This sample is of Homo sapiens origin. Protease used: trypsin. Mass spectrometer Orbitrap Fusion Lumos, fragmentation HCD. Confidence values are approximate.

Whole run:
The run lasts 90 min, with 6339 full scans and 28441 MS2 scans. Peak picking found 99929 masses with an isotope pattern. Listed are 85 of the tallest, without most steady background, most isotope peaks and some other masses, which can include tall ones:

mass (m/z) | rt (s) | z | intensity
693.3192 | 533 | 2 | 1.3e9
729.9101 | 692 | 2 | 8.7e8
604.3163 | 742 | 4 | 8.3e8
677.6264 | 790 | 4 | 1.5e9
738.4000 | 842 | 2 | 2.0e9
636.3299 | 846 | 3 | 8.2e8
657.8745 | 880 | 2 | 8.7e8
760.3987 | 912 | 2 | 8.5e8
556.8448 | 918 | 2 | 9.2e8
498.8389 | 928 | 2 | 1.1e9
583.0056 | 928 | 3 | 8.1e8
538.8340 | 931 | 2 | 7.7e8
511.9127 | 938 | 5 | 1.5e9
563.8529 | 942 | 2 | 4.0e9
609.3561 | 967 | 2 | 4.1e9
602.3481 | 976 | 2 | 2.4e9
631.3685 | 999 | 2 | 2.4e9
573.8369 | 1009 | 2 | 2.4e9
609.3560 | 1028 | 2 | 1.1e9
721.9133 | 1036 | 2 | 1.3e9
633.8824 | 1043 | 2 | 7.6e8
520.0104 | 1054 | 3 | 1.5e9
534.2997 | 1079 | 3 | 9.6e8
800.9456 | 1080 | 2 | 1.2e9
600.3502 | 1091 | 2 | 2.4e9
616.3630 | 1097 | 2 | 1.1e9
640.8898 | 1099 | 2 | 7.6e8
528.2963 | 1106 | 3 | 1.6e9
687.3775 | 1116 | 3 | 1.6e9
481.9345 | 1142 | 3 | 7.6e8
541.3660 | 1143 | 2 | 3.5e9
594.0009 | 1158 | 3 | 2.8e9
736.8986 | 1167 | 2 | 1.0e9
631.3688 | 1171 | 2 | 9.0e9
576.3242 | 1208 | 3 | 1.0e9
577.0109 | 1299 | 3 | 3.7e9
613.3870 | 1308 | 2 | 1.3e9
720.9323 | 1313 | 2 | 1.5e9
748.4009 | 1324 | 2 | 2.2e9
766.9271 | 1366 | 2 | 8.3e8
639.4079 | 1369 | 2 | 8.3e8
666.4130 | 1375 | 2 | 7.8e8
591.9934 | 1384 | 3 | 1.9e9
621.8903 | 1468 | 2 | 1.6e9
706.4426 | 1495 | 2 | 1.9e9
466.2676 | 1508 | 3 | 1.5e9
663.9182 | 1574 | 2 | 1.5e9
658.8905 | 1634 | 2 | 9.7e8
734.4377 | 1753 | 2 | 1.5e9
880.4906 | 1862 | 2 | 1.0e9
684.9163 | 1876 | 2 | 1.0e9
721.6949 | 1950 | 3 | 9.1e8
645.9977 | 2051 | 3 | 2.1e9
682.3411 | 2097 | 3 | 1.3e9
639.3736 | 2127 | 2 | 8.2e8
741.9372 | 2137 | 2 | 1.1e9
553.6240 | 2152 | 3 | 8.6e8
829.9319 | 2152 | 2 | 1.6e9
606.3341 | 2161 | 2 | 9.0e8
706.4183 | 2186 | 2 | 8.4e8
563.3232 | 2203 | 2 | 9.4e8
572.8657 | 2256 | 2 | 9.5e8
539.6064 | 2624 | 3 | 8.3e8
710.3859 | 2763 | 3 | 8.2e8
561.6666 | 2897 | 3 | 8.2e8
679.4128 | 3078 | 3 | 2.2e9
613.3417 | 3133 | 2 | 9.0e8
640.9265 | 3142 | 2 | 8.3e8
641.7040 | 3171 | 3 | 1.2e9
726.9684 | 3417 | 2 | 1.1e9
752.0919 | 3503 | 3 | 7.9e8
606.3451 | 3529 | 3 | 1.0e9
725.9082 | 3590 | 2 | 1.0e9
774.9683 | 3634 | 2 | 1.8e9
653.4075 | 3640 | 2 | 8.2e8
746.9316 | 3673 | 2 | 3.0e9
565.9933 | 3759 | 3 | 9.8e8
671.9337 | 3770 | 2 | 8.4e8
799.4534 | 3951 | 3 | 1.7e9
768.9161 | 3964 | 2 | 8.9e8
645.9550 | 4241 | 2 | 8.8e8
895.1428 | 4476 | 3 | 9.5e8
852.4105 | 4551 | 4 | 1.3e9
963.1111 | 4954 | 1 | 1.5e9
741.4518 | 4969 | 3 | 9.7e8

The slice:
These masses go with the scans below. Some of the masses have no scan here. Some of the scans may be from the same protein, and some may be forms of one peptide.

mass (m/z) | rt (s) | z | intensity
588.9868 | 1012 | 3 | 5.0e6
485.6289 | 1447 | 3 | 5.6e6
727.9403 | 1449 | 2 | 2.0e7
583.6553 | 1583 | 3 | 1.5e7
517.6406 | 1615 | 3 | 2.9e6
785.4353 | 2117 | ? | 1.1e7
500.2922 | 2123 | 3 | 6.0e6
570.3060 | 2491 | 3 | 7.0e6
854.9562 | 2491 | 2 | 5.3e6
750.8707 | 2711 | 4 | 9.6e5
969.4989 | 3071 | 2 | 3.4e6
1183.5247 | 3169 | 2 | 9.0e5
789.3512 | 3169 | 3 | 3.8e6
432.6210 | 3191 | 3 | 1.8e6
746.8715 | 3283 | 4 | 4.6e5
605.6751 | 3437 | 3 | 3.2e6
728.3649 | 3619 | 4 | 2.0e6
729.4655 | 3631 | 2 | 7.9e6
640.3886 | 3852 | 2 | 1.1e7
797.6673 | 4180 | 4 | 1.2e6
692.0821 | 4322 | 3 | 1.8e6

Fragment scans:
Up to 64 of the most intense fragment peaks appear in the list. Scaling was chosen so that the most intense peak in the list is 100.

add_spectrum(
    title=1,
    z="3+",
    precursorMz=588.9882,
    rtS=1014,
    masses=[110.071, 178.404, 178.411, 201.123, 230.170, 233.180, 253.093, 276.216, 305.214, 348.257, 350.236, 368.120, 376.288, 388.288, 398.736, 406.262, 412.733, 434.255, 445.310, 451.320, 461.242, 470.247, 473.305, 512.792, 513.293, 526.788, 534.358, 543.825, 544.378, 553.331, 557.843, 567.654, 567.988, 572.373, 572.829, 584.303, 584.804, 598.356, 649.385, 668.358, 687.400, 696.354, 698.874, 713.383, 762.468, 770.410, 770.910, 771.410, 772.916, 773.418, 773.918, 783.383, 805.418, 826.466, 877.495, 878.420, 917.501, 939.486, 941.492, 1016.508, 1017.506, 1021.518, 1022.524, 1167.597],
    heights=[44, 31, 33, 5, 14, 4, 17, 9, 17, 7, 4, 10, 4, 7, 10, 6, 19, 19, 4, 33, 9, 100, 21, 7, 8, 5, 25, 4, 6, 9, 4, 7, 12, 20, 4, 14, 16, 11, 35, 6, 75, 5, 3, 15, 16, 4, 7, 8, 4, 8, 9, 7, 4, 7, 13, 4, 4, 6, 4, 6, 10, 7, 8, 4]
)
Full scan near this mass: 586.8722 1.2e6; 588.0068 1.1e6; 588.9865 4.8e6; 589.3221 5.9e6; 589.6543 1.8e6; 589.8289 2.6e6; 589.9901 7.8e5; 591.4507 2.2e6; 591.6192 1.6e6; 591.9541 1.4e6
Peptide call: [TMTpro]-PAVDHDIDM[Oxidation]K[TMTpro]
P(correct): 99%
Peaks accounted for:
110.07: imm. H
253.09: int(DH)
305.21: cleaved tag
368.12: int(DHD)
412.73: b5²⁺
445.31: a2
451.32: y1
461.24: b6-H2O²⁺
470.25: b6²⁺
473.31: b2
526.79: b7²⁺
534.36: y2-CH4SO
544.38: a3
567.65: p-CH4SO³⁺
567.99: p-CH4SO³⁺ 13C
572.37: b3
584.30: b8²⁺
584.80: b8²⁺ 13C
598.36: y2
649.39: y3-CH4SO
687.40: b4
696.35: y3-NH3
713.38: y3
762.47: y4-CH4SO
826.47: y4
877.50: y5-CH4SO
939.49: b6
941.49: y5
1167.60: b8

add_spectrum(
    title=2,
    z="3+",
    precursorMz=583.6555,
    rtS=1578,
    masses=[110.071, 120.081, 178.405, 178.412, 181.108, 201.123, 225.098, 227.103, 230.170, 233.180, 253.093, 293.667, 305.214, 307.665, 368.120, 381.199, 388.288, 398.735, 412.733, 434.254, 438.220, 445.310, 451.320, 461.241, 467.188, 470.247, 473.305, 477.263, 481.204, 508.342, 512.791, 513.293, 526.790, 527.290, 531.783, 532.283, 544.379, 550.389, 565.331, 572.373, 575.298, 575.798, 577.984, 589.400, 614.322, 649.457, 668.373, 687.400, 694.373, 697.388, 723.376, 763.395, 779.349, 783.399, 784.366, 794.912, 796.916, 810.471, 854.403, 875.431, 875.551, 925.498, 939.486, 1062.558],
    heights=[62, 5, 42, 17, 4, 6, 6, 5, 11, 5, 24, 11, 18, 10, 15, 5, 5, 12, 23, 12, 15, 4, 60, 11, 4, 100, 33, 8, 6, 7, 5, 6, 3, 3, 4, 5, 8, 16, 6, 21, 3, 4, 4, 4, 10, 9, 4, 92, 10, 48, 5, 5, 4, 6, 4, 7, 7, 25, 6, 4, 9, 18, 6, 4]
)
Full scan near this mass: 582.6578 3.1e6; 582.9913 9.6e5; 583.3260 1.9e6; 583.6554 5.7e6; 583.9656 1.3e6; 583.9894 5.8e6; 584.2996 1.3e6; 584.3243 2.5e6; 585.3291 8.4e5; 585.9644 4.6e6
Compared with scan 1, the neutral mass is about 16.00 Da lighter. The peaks in common include scan 1's b2, b3, b4, b5²⁺, b6, b6²⁺, b7²⁺ and y1. Shifted by that mass: that scan's y3 to 697.39, y4 to 810.47, y5 to 925.50.
Peptide call: [TMTpro]-PAVDHDIDMK[TMTpro]
P(correct): 99%
Peaks accounted for:
110.07: imm. H
225.10: int(DH-CO)
253.09: int(DH)
305.21: cleaved tag
368.12: int(DHD)
412.73: b5²⁺
445.31: a2
451.32: y1
461.24: b6-H2O²⁺
467.19: int(VDHD)
470.25: b6²⁺
473.31: b2
481.20: int(DHDI)
526.79: b7²⁺
527.29: b7²⁺ 13C
531.78: y6²⁺
544.38: a3
565.33: y2-NH3
572.37: b3
575.30: b8-H2O²⁺
575.80: b8-H2O²⁺ 13C
577.98: p-NH3³⁺
687.40: b4
697.39: y3
810.47: y4
925.50: y5
939.49: b6
1062.56: y6

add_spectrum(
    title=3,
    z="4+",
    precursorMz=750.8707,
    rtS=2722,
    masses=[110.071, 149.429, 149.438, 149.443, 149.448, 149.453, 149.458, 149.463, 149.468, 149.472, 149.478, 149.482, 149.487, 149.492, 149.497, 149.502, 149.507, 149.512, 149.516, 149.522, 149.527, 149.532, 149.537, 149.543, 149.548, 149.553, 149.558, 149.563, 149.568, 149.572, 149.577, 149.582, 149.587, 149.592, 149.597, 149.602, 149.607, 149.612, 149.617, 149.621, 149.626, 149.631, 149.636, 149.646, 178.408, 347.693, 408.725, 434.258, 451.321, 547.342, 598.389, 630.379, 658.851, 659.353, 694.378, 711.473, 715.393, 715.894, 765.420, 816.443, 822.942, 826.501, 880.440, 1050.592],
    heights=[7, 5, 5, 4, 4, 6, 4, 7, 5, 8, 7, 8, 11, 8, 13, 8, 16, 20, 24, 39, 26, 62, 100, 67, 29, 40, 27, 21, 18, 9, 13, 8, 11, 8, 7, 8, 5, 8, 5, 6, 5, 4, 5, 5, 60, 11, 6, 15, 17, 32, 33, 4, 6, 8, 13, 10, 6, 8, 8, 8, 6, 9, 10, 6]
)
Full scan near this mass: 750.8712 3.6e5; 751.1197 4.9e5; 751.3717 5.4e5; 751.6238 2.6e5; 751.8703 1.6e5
Peptide call: [TMTpro]-ELM[Oxidation]ADSENM[Oxidation]DVLHESHDIFK[TMTpro]
P(correct): 99%
Peaks accounted for:
110.07: imm. H
434.26: b1
451.32: y1
547.34: b2
598.39: y2
630.38: b3-CH4SO
658.85: y8²⁺
659.35: y8²⁺ 13C
694.38: b3
711.47: y3
715.39: y9²⁺
715.89: y9²⁺ 13C
765.42: b4
816.44: b5-CH4SO
826.50: y4
880.44: b5
1050.59: y6

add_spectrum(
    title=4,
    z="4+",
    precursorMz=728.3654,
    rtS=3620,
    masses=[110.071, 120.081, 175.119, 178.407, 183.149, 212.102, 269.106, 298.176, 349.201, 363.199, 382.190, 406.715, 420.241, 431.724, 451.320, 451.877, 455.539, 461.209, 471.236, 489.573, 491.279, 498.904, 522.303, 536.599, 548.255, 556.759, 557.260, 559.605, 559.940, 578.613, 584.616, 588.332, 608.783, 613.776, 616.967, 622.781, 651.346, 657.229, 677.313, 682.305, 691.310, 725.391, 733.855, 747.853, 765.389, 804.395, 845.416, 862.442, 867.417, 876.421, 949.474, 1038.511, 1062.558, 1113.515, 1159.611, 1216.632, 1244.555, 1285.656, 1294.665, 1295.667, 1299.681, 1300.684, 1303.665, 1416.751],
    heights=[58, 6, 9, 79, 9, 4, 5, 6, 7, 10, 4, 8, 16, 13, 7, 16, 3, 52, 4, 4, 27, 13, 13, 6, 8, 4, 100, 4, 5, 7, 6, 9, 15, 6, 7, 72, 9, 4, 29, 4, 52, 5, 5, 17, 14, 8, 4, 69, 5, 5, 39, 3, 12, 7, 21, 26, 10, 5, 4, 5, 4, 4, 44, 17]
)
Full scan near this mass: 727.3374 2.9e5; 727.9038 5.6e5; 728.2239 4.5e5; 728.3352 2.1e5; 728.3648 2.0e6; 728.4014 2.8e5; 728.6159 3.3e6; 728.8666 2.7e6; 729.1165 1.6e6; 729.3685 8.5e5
Peptide call: [TMTpro]-DAPHSEGDMHLLSGPLSPNESFLR
P(correct): 99%
Peaks accounted for:
110.07: imm. H
120.08: imm. F
175.12: y1
212.10: int(PN)
269.11: int(MH)
298.18: int(PLS)
363.20: b4²⁺
382.19: int(MHL)
406.72: b5²⁺
420.24: b1
431.72: y7²⁺
461.21: b10³⁺
471.24: b6²⁺
491.28: b2
498.90: b11³⁺
522.30: y4
536.60: b12³⁺
548.26: b8-H2O²⁺
557.26: b8²⁺
584.62: b14³⁺
588.33: b3
613.78: b9-H2O²⁺
616.97: b15³⁺
622.78: b9²⁺
651.35: y5
682.31: b10-H2O²⁺
691.31: b10²⁺
725.39: b4
747.85: b11²⁺
765.39: y6
804.40: b12²⁺
845.42: y7-NH3
862.44: y7
867.42: b14-H2O²⁺
876.42: b14²⁺
949.47: y8
1062.56: y9
1113.52: b8
1159.61: y10
1216.63: y11
1244.56: b9
1285.66: y12-H2O
1303.67: y12
1416.75: y13

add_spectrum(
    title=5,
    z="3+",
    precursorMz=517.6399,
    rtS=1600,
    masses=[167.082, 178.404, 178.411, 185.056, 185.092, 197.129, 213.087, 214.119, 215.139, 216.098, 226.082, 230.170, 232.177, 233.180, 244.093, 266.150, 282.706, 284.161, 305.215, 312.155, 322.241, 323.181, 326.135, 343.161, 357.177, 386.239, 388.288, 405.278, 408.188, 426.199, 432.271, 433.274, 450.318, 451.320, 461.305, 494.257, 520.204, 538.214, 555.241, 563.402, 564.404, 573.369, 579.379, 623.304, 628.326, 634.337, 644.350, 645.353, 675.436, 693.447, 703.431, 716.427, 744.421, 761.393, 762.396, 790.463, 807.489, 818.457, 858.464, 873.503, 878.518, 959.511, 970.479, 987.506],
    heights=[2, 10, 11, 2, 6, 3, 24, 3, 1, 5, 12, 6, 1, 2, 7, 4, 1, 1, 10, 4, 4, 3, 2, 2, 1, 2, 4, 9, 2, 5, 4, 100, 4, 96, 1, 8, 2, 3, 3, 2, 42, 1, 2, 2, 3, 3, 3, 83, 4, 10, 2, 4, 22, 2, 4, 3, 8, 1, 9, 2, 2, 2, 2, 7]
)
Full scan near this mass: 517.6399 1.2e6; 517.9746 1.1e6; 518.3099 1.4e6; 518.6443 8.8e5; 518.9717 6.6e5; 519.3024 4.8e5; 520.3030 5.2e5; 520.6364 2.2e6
Peptide call: [TMTpro]-QPDVNELK[TMTpro]
P(correct): 99%
Peaks accounted for:
185.09: int(PD-CO)
213.09: int(PD)
214.12: int(VN)
216.10: int(NE-CO)
226.08: int(NE-H2O)
244.09: int(NE)
282.71: y2²⁺
305.22: cleaved tag
312.16: int(PDV)
343.16: int(VNE)
357.18: int(NEL)
405.28: a1
426.20: int(PDVN)
433.27: b1
451.32: y1
555.24: int(PDVNE)
564.40: y2
628.33: b3-NH3
645.35: b3
675.44: y3-H2O
693.45: y3
716.43: a4
744.42: b4
790.46: y4-NH3
807.49: y4
858.46: b5
959.51: a6
970.48: b6-NH3
987.51: b6

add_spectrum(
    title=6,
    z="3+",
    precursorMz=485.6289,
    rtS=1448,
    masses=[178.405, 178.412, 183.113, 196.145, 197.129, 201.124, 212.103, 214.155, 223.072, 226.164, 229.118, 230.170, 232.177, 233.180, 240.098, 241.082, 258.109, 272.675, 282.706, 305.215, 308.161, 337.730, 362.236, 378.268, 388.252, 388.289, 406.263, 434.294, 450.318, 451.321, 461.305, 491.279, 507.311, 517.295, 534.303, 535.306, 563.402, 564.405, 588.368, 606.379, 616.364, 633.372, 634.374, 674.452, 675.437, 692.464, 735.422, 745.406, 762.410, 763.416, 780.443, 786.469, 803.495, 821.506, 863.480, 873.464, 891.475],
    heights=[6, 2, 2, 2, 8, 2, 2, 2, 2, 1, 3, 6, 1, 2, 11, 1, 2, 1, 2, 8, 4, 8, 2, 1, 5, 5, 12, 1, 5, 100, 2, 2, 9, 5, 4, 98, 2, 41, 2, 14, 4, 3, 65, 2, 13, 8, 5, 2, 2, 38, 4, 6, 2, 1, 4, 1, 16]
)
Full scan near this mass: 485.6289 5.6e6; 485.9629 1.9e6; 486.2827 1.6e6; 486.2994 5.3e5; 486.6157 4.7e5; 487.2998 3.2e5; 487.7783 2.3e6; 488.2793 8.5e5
Peptide call: [TMTpro]-TEVEQLK[TMTpro]
P(correct): 99%
Peaks accounted for:
201.12: int(EV-CO)
226.16: y1²⁺
229.12: int(EV)
240.10: int(EQ-H2O)
258.11: int(EQ)
282.71: y2²⁺
305.22: cleaved tag
378.27: a1
406.26: b1
434.29: y1-NH3
451.32: y1
507.31: a2
517.30: b2-H2O
535.31: b2
564.41: y2
606.38: a3
616.36: b3-H2O
634.37: b3
674.45: y3-H2O
675.44: y3-NH3
692.46: y3
735.42: a4
745.41: b4-H2O
763.42: b4
803.50: y4-H2O
821.51: y4
863.48: a5
873.46: b5-H2O
891.48: b5

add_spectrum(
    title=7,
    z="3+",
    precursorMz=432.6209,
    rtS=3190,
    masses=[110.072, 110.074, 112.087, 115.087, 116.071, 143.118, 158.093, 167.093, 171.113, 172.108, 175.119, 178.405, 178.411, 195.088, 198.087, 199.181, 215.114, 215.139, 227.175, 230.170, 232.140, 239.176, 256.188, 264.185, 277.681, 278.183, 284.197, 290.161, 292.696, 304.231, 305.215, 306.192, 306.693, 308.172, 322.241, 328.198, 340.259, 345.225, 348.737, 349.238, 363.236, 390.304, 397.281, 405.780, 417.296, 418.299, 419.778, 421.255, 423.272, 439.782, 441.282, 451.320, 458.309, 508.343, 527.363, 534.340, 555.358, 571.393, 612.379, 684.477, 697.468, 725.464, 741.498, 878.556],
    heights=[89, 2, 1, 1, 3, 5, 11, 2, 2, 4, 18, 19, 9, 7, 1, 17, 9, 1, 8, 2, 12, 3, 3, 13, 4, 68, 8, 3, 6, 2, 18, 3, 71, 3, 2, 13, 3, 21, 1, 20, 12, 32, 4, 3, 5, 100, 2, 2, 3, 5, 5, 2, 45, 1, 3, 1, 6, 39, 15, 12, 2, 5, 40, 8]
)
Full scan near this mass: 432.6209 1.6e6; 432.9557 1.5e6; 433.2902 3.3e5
Peptide call: [TMTpro]-IHGLILLGR
P(correct): 99%
Peaks accounted for:
110.07: imm. H
112.09: imm. R-NH3
143.12: int(GL-CO)
158.09: y1-NH3
167.09: int(HG-CO)
171.11: int(GL)
175.12: y1
195.09: int(HG)
199.18: int(LI-CO)
215.11: y2-NH3
227.18: int(LI)
232.14: y2
278.18: b2²⁺
284.20: int(GLI)
305.22: cleaved tag
306.69: b3²⁺
308.17: int(HGL)
328.20: y3-NH3
340.26: int(LIL)
345.23: y3
363.24: b4²⁺
390.30: a1
397.28: int(GLIL)
418.30: b1
419.78: b5²⁺
421.26: int(HGLI)
439.78: y8²⁺
441.28: y4-NH3
458.31: y4
527.36: a2
555.36: b2
571.39: y5
612.38: b3
684.48: y6
697.47: a4
725.46: b4
741.50: y7
878.56: y8

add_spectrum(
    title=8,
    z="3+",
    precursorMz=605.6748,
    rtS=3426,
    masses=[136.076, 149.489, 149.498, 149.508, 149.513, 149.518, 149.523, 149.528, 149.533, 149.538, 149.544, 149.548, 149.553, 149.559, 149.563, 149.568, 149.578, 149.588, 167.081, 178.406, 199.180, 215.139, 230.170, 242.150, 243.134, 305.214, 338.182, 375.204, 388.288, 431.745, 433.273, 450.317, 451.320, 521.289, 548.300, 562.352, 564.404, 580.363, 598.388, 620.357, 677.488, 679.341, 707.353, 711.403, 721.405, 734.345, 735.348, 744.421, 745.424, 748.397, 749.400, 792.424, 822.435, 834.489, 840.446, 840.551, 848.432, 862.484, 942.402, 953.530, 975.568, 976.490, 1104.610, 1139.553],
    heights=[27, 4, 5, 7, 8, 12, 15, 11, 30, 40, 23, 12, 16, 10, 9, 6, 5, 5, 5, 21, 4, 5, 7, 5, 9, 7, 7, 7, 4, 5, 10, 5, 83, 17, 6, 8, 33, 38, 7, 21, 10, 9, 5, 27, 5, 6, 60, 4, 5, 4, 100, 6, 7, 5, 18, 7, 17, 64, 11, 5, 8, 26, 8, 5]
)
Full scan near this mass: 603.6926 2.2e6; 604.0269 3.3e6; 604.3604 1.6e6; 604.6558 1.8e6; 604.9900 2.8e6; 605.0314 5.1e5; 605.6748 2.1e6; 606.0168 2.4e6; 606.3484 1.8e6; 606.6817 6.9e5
Peptide call: [TMTpro]-SEVELLEMEK[TMTpro]
P(correct): 99%
Peaks accounted for:
215.14: int(EL-CO)
243.13: int(EL)
305.21: cleaved tag
451.32: y1
521.29: b2
562.35: y2-H2O
580.36: y2
620.36: b3
711.40: y3
721.41: a4
749.40: b4
822.44: y4-H2O
834.49: a5
840.45: y4
862.48: b5
953.53: y5
975.57: b6
1104.61: b7

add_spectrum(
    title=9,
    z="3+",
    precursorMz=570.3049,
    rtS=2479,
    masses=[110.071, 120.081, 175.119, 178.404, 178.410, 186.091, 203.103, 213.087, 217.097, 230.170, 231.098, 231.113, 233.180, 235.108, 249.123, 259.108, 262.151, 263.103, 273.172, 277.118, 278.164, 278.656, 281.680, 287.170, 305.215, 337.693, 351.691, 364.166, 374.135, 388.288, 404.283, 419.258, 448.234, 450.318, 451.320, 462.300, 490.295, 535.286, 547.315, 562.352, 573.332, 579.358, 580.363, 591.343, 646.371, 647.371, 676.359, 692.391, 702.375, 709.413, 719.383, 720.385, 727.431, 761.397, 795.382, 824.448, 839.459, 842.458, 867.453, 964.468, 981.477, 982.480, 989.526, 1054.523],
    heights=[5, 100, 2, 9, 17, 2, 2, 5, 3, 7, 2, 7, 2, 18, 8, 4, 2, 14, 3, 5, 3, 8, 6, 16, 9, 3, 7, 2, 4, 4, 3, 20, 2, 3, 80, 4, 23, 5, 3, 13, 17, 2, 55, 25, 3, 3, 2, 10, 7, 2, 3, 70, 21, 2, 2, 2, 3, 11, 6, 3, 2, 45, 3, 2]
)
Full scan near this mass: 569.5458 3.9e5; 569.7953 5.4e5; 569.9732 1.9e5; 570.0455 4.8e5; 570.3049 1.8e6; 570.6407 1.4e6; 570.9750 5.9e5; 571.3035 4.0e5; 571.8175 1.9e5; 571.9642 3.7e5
Peptide call: [TMTpro]-NATEFDFEK[TMTpro]
P(correct): 99%
Peaks accounted for:
120.08: imm. F
203.10: int(TE-CO)
213.09: int(TE-H2O)
231.10: int(TE)
235.11: int(FD-CO)
249.12: int(EF-CO)
259.11: int(EF-H2O)
263.10: int(FD)
277.12: int(EF)
281.68: y2-H2O²⁺
305.22: cleaved tag
419.26: b1
451.32: y1
462.30: a2
490.30: b2
562.35: y2-H2O
573.33: b3-H2O
580.36: y2
591.34: b3
692.39: a4
702.38: b4-H2O
720.39: b4
727.43: y3
824.45: y4-H2O
839.46: a5
842.46: y4
867.45: b5
964.47: b6-H2O
982.48: b6
989.53: y5

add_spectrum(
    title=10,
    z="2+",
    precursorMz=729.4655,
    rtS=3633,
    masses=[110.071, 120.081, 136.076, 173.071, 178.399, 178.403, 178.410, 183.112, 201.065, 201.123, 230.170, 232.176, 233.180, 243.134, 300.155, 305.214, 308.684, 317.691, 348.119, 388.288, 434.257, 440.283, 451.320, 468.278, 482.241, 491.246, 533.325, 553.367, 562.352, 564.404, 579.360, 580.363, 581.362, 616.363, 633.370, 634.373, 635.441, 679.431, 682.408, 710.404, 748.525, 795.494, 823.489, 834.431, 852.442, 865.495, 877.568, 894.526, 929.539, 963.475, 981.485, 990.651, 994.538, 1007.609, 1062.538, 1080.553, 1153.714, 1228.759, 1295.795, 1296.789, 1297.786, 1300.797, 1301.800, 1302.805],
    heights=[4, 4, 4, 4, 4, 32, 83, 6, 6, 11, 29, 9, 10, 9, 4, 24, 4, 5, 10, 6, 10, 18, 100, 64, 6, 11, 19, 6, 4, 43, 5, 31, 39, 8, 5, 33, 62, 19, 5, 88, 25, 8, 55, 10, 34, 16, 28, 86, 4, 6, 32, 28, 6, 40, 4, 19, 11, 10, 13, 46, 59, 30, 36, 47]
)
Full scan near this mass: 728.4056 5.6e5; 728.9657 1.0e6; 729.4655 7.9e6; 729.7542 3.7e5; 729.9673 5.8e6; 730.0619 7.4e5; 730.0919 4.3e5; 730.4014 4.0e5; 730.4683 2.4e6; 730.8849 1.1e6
Peptide call: [TMTpro]-YIEIAIK[TMTpro]
P(correct): 99%
Peaks accounted for:
136.08: imm. Y
243.13: int(IE)
305.21: cleaved tag
440.28: a1
451.32: y1
468.28: b1
553.37: a2
564.40: y2
581.36: b2
635.44: y3
682.41: a3
710.40: b3
748.53: y4
795.49: a4
823.49: b4
877.57: y5
894.53: b5
990.65: y6
1007.61: b6

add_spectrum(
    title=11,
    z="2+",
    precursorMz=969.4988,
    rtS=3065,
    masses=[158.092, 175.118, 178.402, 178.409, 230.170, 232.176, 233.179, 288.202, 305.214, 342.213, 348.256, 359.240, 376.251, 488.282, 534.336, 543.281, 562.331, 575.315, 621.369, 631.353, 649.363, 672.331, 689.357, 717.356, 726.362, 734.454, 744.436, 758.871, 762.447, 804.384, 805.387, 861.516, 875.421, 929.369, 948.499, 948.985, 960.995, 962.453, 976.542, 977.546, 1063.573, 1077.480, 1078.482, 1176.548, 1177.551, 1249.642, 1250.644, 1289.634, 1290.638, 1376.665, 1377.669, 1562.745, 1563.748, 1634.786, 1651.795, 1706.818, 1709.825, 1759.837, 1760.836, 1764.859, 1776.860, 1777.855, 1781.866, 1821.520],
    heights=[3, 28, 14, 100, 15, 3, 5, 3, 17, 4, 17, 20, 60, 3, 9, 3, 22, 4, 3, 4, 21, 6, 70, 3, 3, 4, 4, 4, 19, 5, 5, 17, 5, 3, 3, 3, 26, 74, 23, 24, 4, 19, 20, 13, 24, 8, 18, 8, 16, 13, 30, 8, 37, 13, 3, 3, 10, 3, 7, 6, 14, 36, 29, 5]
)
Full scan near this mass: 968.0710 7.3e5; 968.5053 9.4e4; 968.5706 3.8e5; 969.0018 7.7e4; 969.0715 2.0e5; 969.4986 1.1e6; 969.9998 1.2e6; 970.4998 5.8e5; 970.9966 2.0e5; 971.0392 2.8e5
Peptide call: [TMTpro]-AWSLVDSADNSEAIR
P(correct): 99%
Peaks accounted for:
158.09: y1-NH3
175.12: y1
288.20: y2
305.21: cleaved tag
342.21: y3-NH3
348.26: a1
359.24: y3
376.25: b1
488.28: y4
534.34: a2
562.33: b2
575.32: y5
621.37: a3
631.35: b3-H2O
649.36: b3
672.33: y6-NH3
689.36: y6
734.45: a4
744.44: b4-H2O
762.45: b4
804.38: y7
861.52: b5
875.42: y8
962.45: y9
976.54: b6
977.55: b6 13C
1063.57: b7
1077.48: y10
1078.48: y10 13C
1176.55: y11
1249.64: b9
1289.63: y12
1376.67: y13
1562.75: y14

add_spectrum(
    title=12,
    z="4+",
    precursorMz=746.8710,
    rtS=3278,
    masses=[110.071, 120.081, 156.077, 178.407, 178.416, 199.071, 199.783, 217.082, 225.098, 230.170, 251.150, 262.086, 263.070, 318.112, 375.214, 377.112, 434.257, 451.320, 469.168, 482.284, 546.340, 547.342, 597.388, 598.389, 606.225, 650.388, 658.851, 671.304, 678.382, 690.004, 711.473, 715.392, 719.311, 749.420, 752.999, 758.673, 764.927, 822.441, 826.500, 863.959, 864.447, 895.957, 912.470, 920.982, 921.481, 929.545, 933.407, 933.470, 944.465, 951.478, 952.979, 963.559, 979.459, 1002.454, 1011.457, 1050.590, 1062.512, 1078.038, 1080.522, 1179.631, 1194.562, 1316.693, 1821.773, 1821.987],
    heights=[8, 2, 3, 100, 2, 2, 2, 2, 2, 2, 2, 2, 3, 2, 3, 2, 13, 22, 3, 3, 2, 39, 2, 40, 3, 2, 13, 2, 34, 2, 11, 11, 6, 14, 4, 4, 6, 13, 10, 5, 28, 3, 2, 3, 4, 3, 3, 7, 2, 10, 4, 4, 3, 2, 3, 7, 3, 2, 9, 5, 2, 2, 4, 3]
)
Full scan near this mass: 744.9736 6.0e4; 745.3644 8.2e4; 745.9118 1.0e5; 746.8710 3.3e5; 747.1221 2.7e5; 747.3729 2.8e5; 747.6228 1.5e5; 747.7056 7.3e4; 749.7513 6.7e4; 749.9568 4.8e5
Against scan 3, the neutral mass is about 16.00 Da lighter. Shared peaks include that scan's b2, y1, y2, y3, y4, y6, y8²⁺ and y9²⁺. Moved by the same mass: that scan's b3 to 678.38, b4 to 749.42, b5 to 864.45.
Peptide call: [TMTpro]-ELMADSENM[Oxidation]DVLHESHDIFK[TMTpro]
P(correct): 99%
Peaks accounted for:
110.07: imm. H
120.08: imm. F
199.07: int(SE-H2O)
217.08: int(SE)
225.10: int(SH)
251.15: int(LH)
262.09: int(NM[Oxidation])
263.07: int(M[Oxidation]D)
318.11: int(MAD)
377.11: int(NM[Oxidation]D)
434.26: b1
451.32: y1
469.17: int(ESHD)
482.28: y5²⁺
547.34: b2
598.39: y2
650.39: a3
658.85: y8²⁺
678.38: b3
711.47: y3
715.39: y9²⁺
749.42: b4
758.67: b17³⁺
764.93: y10²⁺
822.44: y11²⁺
826.50: y4
863.96: y12-CH4SO²⁺
864.45: b5
895.96: y12²⁺
920.98: y13-CH4SO²⁺
921.48: y13-CH4SO²⁺ 13C
933.47: b6-H2O
944.47: y13-NH3²⁺
951.48: b6
952.98: y13²⁺
963.56: y5
1002.45: b15-H2O²⁺
1011.46: b15²⁺
1050.59: y6
1062.51: b7-H2O
1080.52: b7
1179.63: y7
1194.56: b8
1316.69: y8

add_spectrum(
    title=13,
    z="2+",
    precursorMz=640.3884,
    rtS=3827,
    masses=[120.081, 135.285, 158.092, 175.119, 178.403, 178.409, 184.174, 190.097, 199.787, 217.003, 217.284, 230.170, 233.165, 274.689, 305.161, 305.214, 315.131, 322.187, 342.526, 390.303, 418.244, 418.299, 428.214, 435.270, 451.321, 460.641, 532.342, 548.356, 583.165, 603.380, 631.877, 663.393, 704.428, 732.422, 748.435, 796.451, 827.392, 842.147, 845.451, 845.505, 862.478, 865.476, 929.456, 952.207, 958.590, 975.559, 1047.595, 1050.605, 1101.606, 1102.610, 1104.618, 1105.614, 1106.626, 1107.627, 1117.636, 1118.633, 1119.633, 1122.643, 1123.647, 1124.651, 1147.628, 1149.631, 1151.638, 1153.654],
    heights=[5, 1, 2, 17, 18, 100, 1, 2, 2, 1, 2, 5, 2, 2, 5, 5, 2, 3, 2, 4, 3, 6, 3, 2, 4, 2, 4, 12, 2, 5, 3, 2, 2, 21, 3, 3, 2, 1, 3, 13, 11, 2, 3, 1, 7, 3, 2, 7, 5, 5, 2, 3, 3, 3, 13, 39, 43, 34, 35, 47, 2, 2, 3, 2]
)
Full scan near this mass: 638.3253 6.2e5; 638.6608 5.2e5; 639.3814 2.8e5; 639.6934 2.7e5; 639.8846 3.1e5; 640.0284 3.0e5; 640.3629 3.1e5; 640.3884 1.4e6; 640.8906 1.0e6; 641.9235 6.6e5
Peptide call: [TMTpro]-INAELLFR
P(correct): 99%
Peaks accounted for:
120.08: imm. F
158.09: y1-NH3
175.12: y1
305.16: y2-NH3
305.21: cleaved tag
315.13: int(NAE)
322.19: y2
390.30: a1
418.24: y3-NH3
418.30: b1
428.21: int(NAEL)
435.27: y3
532.34: b2
548.36: y4
603.38: b3
631.88: p-NH3²⁺
704.43: a4
732.42: b4
748.44: y6
845.45: y7-NH3
845.51: b5
862.48: y7
958.59: b6

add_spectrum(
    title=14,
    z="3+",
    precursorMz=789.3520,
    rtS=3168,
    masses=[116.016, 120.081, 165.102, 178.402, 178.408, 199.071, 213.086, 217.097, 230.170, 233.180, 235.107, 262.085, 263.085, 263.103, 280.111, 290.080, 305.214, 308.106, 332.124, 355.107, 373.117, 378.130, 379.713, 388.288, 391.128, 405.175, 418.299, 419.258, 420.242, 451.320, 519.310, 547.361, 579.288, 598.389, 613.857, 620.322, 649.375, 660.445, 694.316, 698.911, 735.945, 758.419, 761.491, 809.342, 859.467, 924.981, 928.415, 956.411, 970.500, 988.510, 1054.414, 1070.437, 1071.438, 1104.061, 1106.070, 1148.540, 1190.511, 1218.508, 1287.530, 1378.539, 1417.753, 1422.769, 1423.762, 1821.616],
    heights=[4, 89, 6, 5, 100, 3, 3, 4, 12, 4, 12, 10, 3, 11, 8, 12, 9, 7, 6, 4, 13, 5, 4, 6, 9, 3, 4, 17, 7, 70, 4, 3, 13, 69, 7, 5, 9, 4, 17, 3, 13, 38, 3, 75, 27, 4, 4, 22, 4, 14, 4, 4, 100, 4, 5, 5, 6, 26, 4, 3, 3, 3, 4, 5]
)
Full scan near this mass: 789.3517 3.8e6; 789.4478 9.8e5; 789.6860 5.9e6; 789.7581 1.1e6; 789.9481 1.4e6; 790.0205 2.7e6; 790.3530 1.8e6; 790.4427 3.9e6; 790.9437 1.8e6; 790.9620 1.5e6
Peptide call: [TMTpro]-NC[Carbamidomethyl]DDFDFC[Carbamidomethyl]ETC[Carbamidomethyl]FK[TMTpro]
P(correct): 99%
Peaks accounted for:
120.08: imm. F
235.11: int(DF-CO)
262.09: int(TC[Carbamidomethyl])
263.10: int(DF)
280.11: int(FC[Carbamidomethyl]-CO)
290.08: int(C[Carbamidomethyl]E)
305.21: cleaved tag
308.11: int(FC[Carbamidomethyl])
373.12: int(C[Carbamidomethyl]ET-H2O)
378.13: int(DDF)
379.71: y3²⁺
391.13: int(C[Carbamidomethyl]ET)
419.26: b1
451.32: y1
579.29: b2
598.39: y2
694.32: b3
758.42: y3
809.34: b4
859.47: y4
928.42: a5
956.41: b5
970.50: y5-H2O
988.51: y5
1054.41: b6-NH3
1071.44: b6
1148.54: y6
1190.51: a7
1218.51: b7
1378.54: b8

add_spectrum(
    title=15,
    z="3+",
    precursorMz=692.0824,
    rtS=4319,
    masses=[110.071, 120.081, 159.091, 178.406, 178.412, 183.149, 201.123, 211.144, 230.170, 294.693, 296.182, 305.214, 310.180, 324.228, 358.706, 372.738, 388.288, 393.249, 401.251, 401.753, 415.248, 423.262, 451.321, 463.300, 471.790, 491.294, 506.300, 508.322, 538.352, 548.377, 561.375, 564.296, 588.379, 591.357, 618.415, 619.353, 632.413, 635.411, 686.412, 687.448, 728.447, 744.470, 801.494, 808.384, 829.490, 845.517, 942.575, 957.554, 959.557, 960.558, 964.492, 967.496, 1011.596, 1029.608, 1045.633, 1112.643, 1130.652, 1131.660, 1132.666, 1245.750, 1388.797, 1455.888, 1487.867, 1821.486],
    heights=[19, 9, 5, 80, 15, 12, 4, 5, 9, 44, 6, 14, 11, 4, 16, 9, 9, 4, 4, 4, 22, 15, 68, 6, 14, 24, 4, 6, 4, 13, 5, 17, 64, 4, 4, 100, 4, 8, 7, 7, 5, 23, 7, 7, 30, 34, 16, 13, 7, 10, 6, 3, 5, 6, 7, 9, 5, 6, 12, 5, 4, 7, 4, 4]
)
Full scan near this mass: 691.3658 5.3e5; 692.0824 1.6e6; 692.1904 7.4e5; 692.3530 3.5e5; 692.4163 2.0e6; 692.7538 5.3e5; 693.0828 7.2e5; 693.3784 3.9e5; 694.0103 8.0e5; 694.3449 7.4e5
Peptide call: [TMTpro]-WQPLLSTVTGVHK[TMTpro]
P(correct): 99%
Peaks accounted for:
110.07: imm. H
159.09: imm. W
183.15: int(PL-CO)
201.12: int(LS)
211.14: int(PL)
294.69: y2²⁺
305.21: cleaved tag
324.23: int(PLL)
372.74: y4²⁺
423.26: y5²⁺
451.32: y1
463.30: a1
491.29: b1
588.38: y2
591.36: a2
619.35: b2
686.41: p-NH3³⁺
687.45: y3
728.45: y11²⁺
744.47: y4
801.49: a4
829.49: b4
845.52: y5
942.58: b5
1011.60: b6-H2O
1029.61: b6
1045.63: y7
1112.64: b7-H2O
1130.65: b7
1131.66: b7 13C
1132.67: y8
1245.75: y9
1455.89: y11

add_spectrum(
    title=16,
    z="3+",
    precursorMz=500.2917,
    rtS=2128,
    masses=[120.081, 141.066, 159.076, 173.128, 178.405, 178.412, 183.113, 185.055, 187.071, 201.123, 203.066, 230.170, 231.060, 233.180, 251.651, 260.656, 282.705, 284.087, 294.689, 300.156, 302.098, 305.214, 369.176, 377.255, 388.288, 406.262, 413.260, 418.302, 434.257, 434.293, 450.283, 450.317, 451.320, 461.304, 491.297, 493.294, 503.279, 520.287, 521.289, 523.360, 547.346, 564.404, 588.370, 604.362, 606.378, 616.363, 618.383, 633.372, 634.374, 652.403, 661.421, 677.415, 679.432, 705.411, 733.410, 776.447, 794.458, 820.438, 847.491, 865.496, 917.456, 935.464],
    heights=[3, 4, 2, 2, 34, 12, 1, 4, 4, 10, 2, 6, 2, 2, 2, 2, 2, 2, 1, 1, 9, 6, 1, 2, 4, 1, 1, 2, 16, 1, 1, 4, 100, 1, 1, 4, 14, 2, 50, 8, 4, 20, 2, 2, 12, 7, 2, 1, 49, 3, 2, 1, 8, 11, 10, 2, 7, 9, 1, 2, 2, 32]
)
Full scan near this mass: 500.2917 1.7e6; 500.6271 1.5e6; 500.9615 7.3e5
Peptide call: [TMTpro]-ESLADDLK[TMTpro]
P(correct): 99%
Peaks accounted for:
159.08: int(AD-CO)
173.13: int(SL-CO)
183.11: int(SL-H2O)
187.07: int(AD)
201.12: int(SL)
203.07: int(DD-CO)
231.06: int(DD)
282.71: y2²⁺
300.16: int(LAD)
302.10: int(ADD)
305.21: cleaved tag
406.26: a1
434.26: b1
434.29: y1-NH3
451.32: y1
493.29: a2
503.28: b2-H2O
521.29: b2
564.40: y2
606.38: a3
616.36: b3-H2O
634.37: b3
661.42: y3-H2O
677.42: a4
679.43: y3
705.41: b4
776.45: y4-H2O
794.46: y4
820.44: b5
847.49: y5-H2O
865.50: y5
917.46: b6-H2O
935.46: b6

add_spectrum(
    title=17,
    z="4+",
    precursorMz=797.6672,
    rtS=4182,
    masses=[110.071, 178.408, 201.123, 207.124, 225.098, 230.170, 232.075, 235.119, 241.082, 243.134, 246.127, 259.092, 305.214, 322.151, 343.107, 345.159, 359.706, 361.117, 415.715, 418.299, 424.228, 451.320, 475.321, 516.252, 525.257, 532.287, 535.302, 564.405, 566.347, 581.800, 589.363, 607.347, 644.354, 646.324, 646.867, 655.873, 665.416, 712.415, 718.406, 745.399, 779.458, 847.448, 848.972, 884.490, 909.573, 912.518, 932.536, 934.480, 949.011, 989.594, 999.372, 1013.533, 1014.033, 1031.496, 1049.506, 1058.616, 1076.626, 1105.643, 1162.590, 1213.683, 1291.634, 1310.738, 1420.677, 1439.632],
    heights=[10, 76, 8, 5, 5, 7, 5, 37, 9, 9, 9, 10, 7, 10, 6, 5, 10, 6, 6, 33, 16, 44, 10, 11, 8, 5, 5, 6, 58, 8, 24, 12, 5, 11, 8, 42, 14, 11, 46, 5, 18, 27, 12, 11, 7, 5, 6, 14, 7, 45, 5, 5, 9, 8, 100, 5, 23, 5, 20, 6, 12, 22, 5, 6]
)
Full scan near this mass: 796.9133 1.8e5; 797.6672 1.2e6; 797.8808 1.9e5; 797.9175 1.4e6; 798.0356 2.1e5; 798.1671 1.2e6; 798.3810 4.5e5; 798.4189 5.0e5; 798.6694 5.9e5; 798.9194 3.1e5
Peptide call: [TMTpro]-IGNEESDLEEAC[Carbamidomethyl]ILPHSPINVDK[TMTpro]
P(correct): 99%
Peaks accounted for:
110.07: imm. H
207.12: int(PH-CO)
225.10: int(HS)
232.08: int(AC[Carbamidomethyl])
235.12: int(PH)
241.08: int(EE-H2O)
243.13: int(LE)
259.09: int(EE)
305.21: cleaved tag
322.15: int(PHS)
343.11: int(EAC[Carbamidomethyl]-H2O)
345.16: int(AC[Carbamidomethyl]I)
361.12: int(EAC[Carbamidomethyl])
418.30: b1
451.32: y1
475.32: b2
532.29: int(PHSPI)
566.35: y2
589.36: b3
607.35: y8²⁺
646.87: y9-H2O²⁺
655.87: y9²⁺
665.42: y3
712.42: y10²⁺
718.41: b4
779.46: y4
847.45: b5
848.97: y12²⁺
884.49: y13²⁺
934.48: b6
949.01: y14²⁺
989.59: y6
1013.53: y15²⁺
1014.03: y15²⁺ 13C
1031.50: b7-H2O
1049.51: b7
1058.62: y7-H2O
1076.63: y7
1162.59: b8
1213.68: y8
1291.63: b9
1310.74: y9
1420.68: b10

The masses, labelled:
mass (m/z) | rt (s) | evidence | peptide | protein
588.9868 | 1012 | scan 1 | [TMTpro]-PAVDHDIDM[Oxidation]K[TMTpro] | MORC3
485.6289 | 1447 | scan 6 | [TMTpro]-TEVEQLK[TMTpro] | MORC3 (or a close relative)
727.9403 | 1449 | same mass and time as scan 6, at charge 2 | [TMTpro]-TEVEQLK[TMTpro] | MORC3 (or a close relative)
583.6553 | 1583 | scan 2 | [TMTpro]-PAVDHDIDMK[TMTpro] | MORC3
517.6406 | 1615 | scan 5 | [TMTpro]-QPDVNELK[TMTpro] | HERC2
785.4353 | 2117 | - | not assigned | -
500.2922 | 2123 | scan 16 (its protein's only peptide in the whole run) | [TMTpro]-ESLADDLK[TMTpro] | WDSUB1 (rests on one peptide)
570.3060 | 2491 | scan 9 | [TMTpro]-NATEFDFEK[TMTpro] | MORC3
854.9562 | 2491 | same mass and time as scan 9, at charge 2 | [TMTpro]-NATEFDFEK[TMTpro] | MORC3
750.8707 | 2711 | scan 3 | [TMTpro]-ELM[Oxidation]ADSENM[Oxidation]DVLHESHDIFK[TMTpro] | HERC2
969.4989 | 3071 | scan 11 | [TMTpro]-AWSLVDSADNSEAIR | AFTPH
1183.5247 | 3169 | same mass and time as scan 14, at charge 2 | [TMTpro]-NC[Carbamidomethyl]DDFDFC[Carbamidomethyl]ETC[Carbamidomethyl]FK[TMTpro] | HERC2
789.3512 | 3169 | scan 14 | [TMTpro]-NC[Carbamidomethyl]DDFDFC[Carbamidomethyl]ETC[Carbamidomethyl]FK[TMTpro] | HERC2
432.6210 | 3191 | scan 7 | [TMTpro]-IHGLILLGR | HERC2
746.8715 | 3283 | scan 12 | [TMTpro]-ELMADSENM[Oxidation]DVLHESHDIFK[TMTpro] | HERC2
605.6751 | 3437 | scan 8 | [TMTpro]-SEVELLEMEK[TMTpro] | MORC3
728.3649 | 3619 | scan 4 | [TMTpro]-DAPHSEGDMHLLSGPLSPNESFLR | HERC2
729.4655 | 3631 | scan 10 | [TMTpro]-YIEIAIK[TMTpro] | HERC2
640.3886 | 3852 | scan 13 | [TMTpro]-INAELLFR | MORC3
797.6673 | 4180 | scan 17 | [TMTpro]-IGNEESDLEEAC[Carbamidomethyl]ILPHSPINVDK[TMTpro] | HERC2 (or a close relative)
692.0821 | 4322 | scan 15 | [TMTpro]-WQPLLSTVTGVHK[TMTpro] | HERC2 (or a close relative)

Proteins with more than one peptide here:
- Scans 1, 2, 6, 8, 9 and 13: 5 peptides of MORC family CW-type zinc finger protein 3 (MORC3, Q14149). These scans cover residues 206-214, 485-492, 588-597, 835-844 and 856-862 of its 939 residues. 1 of the peptides could also come from a close relative.
- Scans 3, 4, 5, 7, 10, 12, 14, 15 and 17: 8 peptides of E3 ubiquitin-protein ligase HERC2 (HERC2, O95714). These scans cover residues 106-113, 352-375, 1572-1594, 1606-1618, 2725-2737, 2887-2893, 2904-2912 and 3907-3926 of its 4834 residues. 2 of the peptides could also come from a close relative.